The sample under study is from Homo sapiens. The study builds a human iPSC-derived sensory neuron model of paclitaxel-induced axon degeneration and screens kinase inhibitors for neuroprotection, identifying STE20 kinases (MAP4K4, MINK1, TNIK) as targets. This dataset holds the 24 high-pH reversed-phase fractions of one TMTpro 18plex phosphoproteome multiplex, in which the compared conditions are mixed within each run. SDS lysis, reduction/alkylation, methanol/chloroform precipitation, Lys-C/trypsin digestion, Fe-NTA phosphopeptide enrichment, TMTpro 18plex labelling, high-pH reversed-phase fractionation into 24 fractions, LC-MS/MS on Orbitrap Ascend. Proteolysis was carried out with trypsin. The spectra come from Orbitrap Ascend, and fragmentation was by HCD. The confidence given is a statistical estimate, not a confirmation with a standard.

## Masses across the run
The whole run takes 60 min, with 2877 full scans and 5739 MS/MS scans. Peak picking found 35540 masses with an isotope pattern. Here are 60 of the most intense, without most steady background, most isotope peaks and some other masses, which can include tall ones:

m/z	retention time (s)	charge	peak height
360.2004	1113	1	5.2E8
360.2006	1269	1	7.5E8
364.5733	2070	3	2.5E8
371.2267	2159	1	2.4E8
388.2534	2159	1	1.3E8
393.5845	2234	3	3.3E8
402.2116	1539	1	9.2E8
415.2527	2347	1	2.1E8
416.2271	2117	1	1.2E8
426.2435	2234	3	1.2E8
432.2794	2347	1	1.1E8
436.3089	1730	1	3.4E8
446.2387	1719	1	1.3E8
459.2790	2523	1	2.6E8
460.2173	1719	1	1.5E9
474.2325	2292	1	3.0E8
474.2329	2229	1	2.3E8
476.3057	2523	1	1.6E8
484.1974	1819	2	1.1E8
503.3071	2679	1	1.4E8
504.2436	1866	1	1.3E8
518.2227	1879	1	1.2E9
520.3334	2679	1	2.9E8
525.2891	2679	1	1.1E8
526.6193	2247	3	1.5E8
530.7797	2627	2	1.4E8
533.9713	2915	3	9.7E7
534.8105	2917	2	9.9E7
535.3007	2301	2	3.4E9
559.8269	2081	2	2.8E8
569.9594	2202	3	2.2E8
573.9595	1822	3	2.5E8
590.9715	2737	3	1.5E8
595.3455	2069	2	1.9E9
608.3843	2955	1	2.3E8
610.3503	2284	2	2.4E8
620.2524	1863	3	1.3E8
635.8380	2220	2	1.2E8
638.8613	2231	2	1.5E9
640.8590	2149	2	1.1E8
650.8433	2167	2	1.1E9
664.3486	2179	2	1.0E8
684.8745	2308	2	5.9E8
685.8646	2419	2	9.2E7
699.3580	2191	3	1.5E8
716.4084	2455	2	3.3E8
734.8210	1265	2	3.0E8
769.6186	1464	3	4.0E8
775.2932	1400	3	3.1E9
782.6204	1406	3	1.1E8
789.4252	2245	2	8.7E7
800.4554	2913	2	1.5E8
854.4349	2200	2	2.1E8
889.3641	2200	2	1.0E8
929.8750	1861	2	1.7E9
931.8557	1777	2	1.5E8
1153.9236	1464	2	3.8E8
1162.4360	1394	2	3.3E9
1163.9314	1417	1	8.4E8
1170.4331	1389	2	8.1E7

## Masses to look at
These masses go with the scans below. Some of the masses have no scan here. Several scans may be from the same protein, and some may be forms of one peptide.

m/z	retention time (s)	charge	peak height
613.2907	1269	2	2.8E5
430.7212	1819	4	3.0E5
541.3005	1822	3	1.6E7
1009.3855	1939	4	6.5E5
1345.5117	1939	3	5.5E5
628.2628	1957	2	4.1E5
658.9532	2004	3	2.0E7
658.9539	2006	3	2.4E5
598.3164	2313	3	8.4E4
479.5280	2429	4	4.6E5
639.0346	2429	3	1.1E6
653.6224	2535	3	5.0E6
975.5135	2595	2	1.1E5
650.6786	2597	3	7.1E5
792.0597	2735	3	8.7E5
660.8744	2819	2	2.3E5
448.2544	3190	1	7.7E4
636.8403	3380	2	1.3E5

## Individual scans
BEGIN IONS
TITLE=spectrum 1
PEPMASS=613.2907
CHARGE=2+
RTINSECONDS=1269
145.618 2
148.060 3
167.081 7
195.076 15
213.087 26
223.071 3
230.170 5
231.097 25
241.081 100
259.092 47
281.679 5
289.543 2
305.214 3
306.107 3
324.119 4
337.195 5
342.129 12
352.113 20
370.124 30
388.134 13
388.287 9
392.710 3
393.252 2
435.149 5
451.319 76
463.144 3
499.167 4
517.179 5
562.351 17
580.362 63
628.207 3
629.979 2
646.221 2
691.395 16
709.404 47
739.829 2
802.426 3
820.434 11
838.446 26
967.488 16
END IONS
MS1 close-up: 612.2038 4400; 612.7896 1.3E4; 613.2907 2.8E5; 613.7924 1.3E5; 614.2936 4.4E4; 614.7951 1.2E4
First choice: EEEEEEK[+304.2071] - 0.99
Fragment annotation: {"b(2)-H2O": 241.081, "y(1)": 451.319, "y(2)": 580.362, "y(3)": 709.404, "b(2)": 259.092, "b(3)-H2O": 370.124, "y(4)": 838.446, "a(2)": 231.097, "y(2)-H2O": 562.351, "y(3)-H2O": 691.395, "y(5)": 967.488, "b(3)": 388.134, "y(4)-H2O": 820.434, "b(4)": 517.179, "b(4)-H2O": 499.167, "intact tag": 305.214, "b(5)-H2O": 628.207, "b(5)": 646.221}

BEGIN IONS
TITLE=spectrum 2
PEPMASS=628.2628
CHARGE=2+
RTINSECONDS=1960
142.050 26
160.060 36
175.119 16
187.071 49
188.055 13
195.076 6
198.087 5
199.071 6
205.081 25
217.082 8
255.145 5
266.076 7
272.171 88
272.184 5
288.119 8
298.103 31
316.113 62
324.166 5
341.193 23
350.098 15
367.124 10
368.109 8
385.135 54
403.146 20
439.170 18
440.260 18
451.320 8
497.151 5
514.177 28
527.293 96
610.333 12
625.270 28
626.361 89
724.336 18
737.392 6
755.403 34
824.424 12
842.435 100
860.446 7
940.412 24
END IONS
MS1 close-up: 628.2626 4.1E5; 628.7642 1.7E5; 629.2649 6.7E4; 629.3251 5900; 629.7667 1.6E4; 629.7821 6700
First choice: none found

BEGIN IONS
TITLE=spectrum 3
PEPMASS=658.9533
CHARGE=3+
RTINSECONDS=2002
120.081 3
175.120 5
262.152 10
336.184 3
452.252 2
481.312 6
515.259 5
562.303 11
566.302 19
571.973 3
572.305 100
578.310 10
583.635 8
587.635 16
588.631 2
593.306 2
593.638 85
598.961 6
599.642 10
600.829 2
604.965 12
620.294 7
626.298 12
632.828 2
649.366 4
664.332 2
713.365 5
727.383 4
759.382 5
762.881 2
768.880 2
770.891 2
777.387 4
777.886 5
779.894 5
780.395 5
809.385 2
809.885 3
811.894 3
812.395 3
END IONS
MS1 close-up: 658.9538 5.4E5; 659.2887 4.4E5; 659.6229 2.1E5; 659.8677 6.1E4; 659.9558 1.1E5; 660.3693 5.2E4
First choice: [+304.2071]-M[+15.9949]FGGPGTAS[+79.9663]RPSS[+79.9663]SR - 0.40; else [+304.2071]-M[+15.9949]FGGPGTAS[+79.9663]RPS[+79.9663]SSR - 0.20; else [+304.2071]-M[+15.9949]FGGPGT[+79.9663]ASRPSS[+79.9663]SR - 0.15; else [+304.2071]-M[+15.9949]FGGPGT[+79.9663]ASRPS[+79.9663]SSR - 0.05; else something else - 0.20
Fragment annotation for the leading candidate: {"prec-H3PO4(3+)": 626.298, "y(2)": 262.152, "y(5)-H3PO4": 515.259, "y(1)": 175.120, "b(4)": 713.365, "b(4)-CH4SO": 649.366, "y(6)-H3PO4(2+)": 336.184, "immonium F": 120.081, "b(10)-H3PO4(2+)": 632.828, "b(1)": 452.252}

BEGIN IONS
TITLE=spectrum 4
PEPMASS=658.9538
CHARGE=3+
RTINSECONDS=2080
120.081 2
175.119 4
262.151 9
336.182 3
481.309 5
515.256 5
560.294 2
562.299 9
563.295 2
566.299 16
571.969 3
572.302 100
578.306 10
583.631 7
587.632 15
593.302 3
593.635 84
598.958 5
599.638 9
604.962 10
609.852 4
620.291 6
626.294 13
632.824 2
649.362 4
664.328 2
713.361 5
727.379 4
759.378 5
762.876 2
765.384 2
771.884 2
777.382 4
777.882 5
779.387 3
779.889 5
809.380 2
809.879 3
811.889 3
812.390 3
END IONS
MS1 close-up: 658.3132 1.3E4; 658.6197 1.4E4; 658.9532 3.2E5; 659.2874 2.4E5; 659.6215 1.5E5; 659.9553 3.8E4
First choice: [+304.2071]-M[+15.9949]FGGPGTAS[+79.9663]RPSS[+79.9663]SR - 0.40; else [+304.2071]-M[+15.9949]FGGPGTAS[+79.9663]RPS[+79.9663]SSR - 0.20; else [+304.2071]-M[+15.9949]FGGPGT[+79.9663]ASRPSS[+79.9663]SR - 0.15; else [+304.2071]-M[+15.9949]FGGPGT[+79.9663]ASRPS[+79.9663]SSR - 0.05; else something else - 0.20
Fragment annotation for the leading candidate: {"prec-H3PO4(3+)": 626.294, "y(2)": 262.151, "y(5)-H3PO4": 515.256, "b(4)": 713.361, "y(1)": 175.119, "b(4)-CH4SO": 649.362, "y(6)-H3PO4(2+)": 336.182, "b(10)-H3PO4(2+)": 632.824, "immonium F": 120.081}

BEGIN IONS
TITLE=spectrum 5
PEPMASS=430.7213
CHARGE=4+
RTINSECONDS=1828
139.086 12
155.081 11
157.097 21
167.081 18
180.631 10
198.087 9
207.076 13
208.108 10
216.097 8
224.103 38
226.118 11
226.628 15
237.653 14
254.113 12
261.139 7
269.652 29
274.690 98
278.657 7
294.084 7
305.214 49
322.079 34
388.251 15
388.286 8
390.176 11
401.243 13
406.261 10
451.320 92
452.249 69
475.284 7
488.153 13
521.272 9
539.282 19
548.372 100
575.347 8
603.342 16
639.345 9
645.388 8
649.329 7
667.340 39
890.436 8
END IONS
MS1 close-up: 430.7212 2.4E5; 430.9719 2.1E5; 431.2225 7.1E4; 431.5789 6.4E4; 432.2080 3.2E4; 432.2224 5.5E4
First choice: [+304.2071]-M[+15.9949]SQPGSPS[+79.9663]PK[+304.2071] - 0.60; else [+304.2071]-M[+15.9949]SQPGS[+79.9663]PSPK[+304.2071] - 0.40
Fragment annotation for the leading candidate: {"y(2)": 548.372, "y(2)(2+)": 274.690, "y(1)": 451.320, "b(1)": 452.249, "intact tag": 305.214, "b(3)": 667.340, "b(2)": 539.282, "b(3)-CH4SO": 603.342, "y(5)-H3PO4(2+)": 401.243, "int(QP)": 226.118, "int(PG)": 155.081, "b(2)-H2O": 521.272, "int(SQ-H2O)": 198.087, "a(3)": 639.345, "b(6)-H2O": 890.436, "int(SQ)": 216.097, "b(3)-H2O": 649.329, "b(2)-CH4SO": 475.284}

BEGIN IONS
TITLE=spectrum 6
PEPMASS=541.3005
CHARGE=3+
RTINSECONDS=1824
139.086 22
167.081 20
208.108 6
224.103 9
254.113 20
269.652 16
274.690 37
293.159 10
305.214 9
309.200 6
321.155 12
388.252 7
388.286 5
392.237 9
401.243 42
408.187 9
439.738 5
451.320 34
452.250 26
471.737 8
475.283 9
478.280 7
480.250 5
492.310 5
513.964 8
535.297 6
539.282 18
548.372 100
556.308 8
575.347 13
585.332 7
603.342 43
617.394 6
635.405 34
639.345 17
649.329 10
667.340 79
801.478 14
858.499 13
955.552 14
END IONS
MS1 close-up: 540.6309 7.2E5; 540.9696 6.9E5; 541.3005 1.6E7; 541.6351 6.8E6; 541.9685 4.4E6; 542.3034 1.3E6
First choice: [+304.2071]-M[+15.9949]SQPGS[-18.0106]PSPK[+304.2071] - 0.55; else [+304.2071]-M[+15.9949]SQPGSPS[-18.0106]PK[+304.2071] - 0.30; else something else - 0.15
Fragment annotation for the leading candidate: {"y(2)": 548.372, "b(3)": 667.340, "b(3)-CH4SO": 603.342, "y(5)(2+)": 401.243, "y(2)(2+)": 274.690, "y(1)": 451.320, "y(3)": 635.405, "b(1)": 452.250, "int(S[-18.0106]P-CO)": 139.086, "int(S[-18.0106]P)": 167.081, "int(S[-18.0106]PS)": 254.113, "b(2)": 539.282, "a(3)": 639.345, "y(5)": 801.478, "y(7)": 955.552, "y(6)": 858.499, "int(PGS[-18.0106]P)": 321.155, "b(3)-H2O": 649.329, "intact tag": 305.214, "b(2)-CH4SO": 475.283, "int(PGS[-18.0106])": 224.103, "y(5)-H2O(2+)": 392.237, "int(PGS[-18.0106]PS)": 408.187, "y(7)(2+)": 478.280, "prec-H2O(3+)": 535.297, "y(3)-H2O": 617.394, "y(3)-H2O(2+)": 309.200}

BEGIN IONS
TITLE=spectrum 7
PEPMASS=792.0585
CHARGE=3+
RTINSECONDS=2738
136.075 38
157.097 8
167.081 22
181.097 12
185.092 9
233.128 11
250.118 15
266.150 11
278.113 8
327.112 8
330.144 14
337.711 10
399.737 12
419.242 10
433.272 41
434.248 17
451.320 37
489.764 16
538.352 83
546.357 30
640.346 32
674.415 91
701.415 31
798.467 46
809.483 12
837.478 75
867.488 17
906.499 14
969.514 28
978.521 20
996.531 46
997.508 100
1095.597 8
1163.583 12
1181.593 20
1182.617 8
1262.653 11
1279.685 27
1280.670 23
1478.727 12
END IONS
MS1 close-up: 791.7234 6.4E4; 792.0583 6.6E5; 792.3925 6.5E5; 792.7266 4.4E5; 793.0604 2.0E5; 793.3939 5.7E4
First choice: [+304.2071]-QLQYC[+57.0215]PSVES[+79.9663]PYSK[+304.2071] - 0.99
Fragment annotation: {"b(5)": 997.508, "b(3)": 674.415, "y(2)": 538.352, "b(4)": 837.478, "y(4)": 798.467, "y(6)-H3PO4": 996.531, "b(1)": 433.272, "immonium Y": 136.075, "y(1)": 451.320, "y(9)-H3PO4(2+)": 640.346, "y(3)": 701.415, "b(2)": 546.357, "a(5)": 969.514, "y(9)-H3PO4": 1279.685, "b(8)": 1280.670, "int(PS-H2O)": 167.081, "b(7)": 1181.593, "y(5)-H3PO4(2+)": 434.248, "y(5)-H3PO4": 867.488, "b(10)-H3PO4": 1478.727, "b(7)-H2O": 1163.583, "y(4)(2+)": 399.737, "a(4)": 809.483, "b(8)-H2O": 1262.653, "int(PS)": 185.092, "int(PS-CO)": 157.097, "y(7)-H3PO4": 1095.597}

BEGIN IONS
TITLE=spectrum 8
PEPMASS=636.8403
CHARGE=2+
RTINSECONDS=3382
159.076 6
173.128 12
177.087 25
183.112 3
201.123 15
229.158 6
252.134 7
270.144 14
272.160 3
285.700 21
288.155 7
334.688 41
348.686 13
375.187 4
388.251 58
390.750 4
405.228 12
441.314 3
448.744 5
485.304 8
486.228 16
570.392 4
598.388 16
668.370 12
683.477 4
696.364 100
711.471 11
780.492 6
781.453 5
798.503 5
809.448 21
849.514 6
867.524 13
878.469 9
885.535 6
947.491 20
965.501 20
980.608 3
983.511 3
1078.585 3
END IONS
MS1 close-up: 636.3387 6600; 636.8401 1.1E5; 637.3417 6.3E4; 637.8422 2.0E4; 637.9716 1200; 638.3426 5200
First choice: [+304.2071]-T[+79.9663]PLLSSLSA - 0.99
Fragment annotation: {"b(3)": 696.364, "y(2)": 177.087, "b(4)": 809.448, "b(6)-H2O": 965.501, "b(3)-H3PO4": 598.388, "b(1)": 486.228, "int(LS)": 201.123, "int(LSS-H2O)": 270.144, "int(LS-CO)": 173.128, "a(3)": 668.370, "b(4)-H3PO4": 711.471, "b(5)-H2O": 878.469, "b(2)-H3PO4": 485.304, "int(LSS)": 288.155, "b(6)-H3PO4": 885.535, "y(2)-H2O": 159.076, "a(4)": 781.453, "b(5)-H3PO4": 798.503, "int(SSLS)": 375.187, "y(3)-H2O": 272.160, "int(LS-H2O)": 183.112, "b(7)-H2O": 1078.585, "b(6)": 983.511}

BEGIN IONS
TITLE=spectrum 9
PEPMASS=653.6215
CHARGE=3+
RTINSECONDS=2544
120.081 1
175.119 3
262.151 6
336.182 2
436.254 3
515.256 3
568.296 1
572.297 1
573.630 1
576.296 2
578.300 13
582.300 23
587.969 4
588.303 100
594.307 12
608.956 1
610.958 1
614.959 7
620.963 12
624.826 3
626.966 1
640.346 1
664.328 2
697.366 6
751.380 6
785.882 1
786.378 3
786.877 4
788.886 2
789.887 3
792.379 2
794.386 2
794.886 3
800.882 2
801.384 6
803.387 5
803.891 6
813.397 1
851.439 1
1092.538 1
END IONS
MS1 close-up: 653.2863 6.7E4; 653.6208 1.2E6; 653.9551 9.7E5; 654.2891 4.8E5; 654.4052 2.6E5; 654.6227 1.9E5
First choice: [+304.2071]-MFGGPGTAS[+79.9663]RPSS[+79.9663]SR - 0.50; else [+304.2071]-MFGGPGTAS[+79.9663]RPS[+79.9663]SSR - 0.20; else [+304.2071]-MFGGPGT[+79.9663]ASRPSS[+79.9663]SR - 0.20; else [+304.2071]-MFGGPGT[+79.9663]ASRPS[+79.9663]SSR - 0.05
Fragment annotation for the leading candidate: {"prec-H3PO4(3+)": 620.963, "y(2)": 262.151, "b(4)": 697.366, "y(5)-H3PO4": 515.256, "b(1)": 436.254, "b(10)-H3PO4(2+)": 624.826, "y(1)": 175.119, "y(6)-H3PO4(2+)": 336.182, "b(6)": 851.439, "immonium F": 120.081, "b(9)-H3PO4": 1092.538, "b(3)": 640.346}

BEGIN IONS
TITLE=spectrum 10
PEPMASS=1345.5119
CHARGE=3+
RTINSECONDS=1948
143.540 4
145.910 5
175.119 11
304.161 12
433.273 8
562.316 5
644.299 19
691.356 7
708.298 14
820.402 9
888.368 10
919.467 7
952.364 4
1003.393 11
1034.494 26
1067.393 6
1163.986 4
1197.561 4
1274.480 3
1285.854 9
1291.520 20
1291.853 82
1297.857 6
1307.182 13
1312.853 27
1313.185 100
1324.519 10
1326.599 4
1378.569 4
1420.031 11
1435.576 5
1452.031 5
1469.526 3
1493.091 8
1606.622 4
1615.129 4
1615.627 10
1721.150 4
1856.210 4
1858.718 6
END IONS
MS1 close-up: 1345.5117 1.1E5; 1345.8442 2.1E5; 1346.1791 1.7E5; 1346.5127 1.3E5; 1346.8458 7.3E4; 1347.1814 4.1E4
First choice: [+304.2071]-QEEEVDYES[+79.9663]EEEEEREGEENDDEDM[+15.9949]QEER - 0.99
Fragment annotation: {"prec-H3PO4(3+) isotope": 1313.185, "prec-H3PO4(3+)": 1312.853, "b(6)": 1034.494, "y(5)-CH4SO": 644.299, "y(5)": 708.298, "y(2)": 304.161, "y(1)": 175.119, "y(8)-CH4SO": 1003.393, "b(24)-H3PO4(2+) isotope": 1615.627, "y(7)-CH4SO": 888.368, "b(4)": 820.402, "b(1)": 433.273, "b(22)-H3PO4(2+)": 1493.091, "b(5)": 919.467, "b(3)": 691.356, "y(8)": 1067.393, "b(2)": 562.316, "y(23)-H3PO4(2+)": 1452.031, "b(21)-H3PO4(2+)": 1435.576, "y(7)": 952.364, "b(7)": 1197.561, "b(24)-H3PO4(2+)": 1615.129, "b(8)": 1326.599}

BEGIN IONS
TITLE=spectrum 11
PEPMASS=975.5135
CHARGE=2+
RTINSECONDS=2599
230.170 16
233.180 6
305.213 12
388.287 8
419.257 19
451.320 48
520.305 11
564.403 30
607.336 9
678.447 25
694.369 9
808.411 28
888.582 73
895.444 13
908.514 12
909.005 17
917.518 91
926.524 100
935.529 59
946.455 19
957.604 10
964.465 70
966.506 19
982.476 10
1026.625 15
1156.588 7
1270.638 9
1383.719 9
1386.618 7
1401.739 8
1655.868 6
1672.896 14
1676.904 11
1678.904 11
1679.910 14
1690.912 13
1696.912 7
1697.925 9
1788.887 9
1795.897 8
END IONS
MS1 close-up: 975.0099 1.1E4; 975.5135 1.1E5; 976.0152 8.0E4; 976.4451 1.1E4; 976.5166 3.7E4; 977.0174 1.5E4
First choice: [+304.2071]-NTSSNSS[+79.9663]PLNLK[+304.2071] - 0.99
Fragment annotation: {"prec-H3PO4(2+)": 926.524, "y(5)": 888.582, "b(7)-H3PO4": 964.465, "y(1)": 451.320, "y(2)": 564.403, "b(5)": 808.411, "y(3)": 678.447, "b(1)": 419.257, "prec-H2O(2+)": 966.506, "b(6)": 895.444, "intact tag": 305.213, "b(2)": 520.305, "y(6)-H3PO4": 957.604, "b(4)": 694.369, "b(3)": 607.336, "b(11)-H3PO4": 1401.739, "b(10)": 1386.618}

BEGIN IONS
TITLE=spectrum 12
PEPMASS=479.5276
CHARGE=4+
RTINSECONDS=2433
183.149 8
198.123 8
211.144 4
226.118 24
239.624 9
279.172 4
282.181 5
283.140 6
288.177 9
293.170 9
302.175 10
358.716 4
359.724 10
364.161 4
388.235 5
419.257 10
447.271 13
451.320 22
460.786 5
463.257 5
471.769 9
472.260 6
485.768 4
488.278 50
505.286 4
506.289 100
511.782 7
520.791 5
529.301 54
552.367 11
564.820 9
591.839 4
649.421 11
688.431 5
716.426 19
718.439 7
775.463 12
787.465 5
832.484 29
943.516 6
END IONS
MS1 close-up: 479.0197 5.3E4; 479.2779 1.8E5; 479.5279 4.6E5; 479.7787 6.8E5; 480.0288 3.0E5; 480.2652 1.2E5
First choice: [+304.2071]-GGSPLAAPQGGS[-18.0106]PTK[+304.2071] - 0.90
Fragment annotation: {"b(3)": 506.289, "y(8)(2+)": 529.301, "b(3)-H2O": 488.278, "y(6)": 832.484, "int(PQ)": 226.118, "y(1)": 451.320, "b(5)": 716.426, "y(5)": 775.463, "y(2)": 552.367, "y(3)": 649.421, "b(2)": 419.257, "y(4)(2+)": 359.724, "y(9)(2+)": 564.820, "y(7)-H2O(2+)": 471.769, "int(PQ-CO)": 198.123, "int(PL-CO)": 183.149, "y(4)": 718.439, "int(PQG)": 283.140, "y(7)-NH3(2+)": 472.260, "y(7)-NH3": 943.516, "y(8)-NH3(2+)": 520.791, "int(PLA)": 282.181, "b(6)": 787.465, "y(5)(2+)": 388.235, "a(5)": 688.431, "int(PL)": 211.144}

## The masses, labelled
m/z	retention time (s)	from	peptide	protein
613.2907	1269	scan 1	EEEEEEK[+304.2071]	ACIN1 (or a close relative)
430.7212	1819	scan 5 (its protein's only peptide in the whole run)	[+304.2071]-M[+15.9949]SQPGSPS[+79.9663]PK[+304.2071] (site uncertain)	CHD4 (rests on one peptide)
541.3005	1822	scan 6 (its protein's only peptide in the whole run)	[+304.2071]-M[+15.9949]SQPGS[-18.0106]PSPK[+304.2071] (site uncertain)	CHD4 (rests on one peptide)
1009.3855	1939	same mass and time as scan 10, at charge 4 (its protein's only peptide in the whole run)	[+304.2071]-QEEEVDYES[+79.9663]EEEEEREGEENDDEDM[+15.9949]QEER	POLR1A (rests on one peptide)
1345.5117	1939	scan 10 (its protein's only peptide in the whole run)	[+304.2071]-QEEEVDYES[+79.9663]EEEEEREGEENDDEDM[+15.9949]QEER	POLR1A (rests on one peptide)
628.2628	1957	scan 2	unknown	-
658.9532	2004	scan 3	[+304.2071]-M[+15.9949]FGGPGTAS[+79.9663]RPSS[+79.9663]SR (only a guess)	VIM, if the peptide is right
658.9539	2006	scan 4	[+304.2071]-M[+15.9949]FGGPGTAS[+79.9663]RPSS[+79.9663]SR (site uncertain)	VIM
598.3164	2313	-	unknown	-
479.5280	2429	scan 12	[+304.2071]-GGSPLAAPQGGS[-18.0106]PTK[+304.2071]	CTNND2
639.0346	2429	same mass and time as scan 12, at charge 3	[+304.2071]-GGSPLAAPQGGS[-18.0106]PTK[+304.2071]	CTNND2
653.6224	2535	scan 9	[+304.2071]-MFGGPGTAS[+79.9663]RPSS[+79.9663]SR (site uncertain)	VIM
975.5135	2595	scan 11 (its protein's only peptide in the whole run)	[+304.2071]-NTSSNSS[+79.9663]PLNLK[+304.2071]	CCDC88C (rests on one peptide)
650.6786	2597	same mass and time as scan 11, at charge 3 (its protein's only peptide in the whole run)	[+304.2071]-NTSSNSS[+79.9663]PLNLK[+304.2071]	CCDC88C (rests on one peptide)
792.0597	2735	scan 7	[+304.2071]-QLQYC[+57.0215]PSVES[+79.9663]PYSK[+304.2071]	CTNND2
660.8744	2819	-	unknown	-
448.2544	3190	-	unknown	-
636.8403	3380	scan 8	[+304.2071]-T[+79.9663]PLLSSLSA	EGFR

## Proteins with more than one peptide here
- Scans 7 and 12: 2 peptides of Catenin delta-2 (CTNND2, Q9UQB3). These scans cover residues 265-279 and 505-518 of its 1225 residues.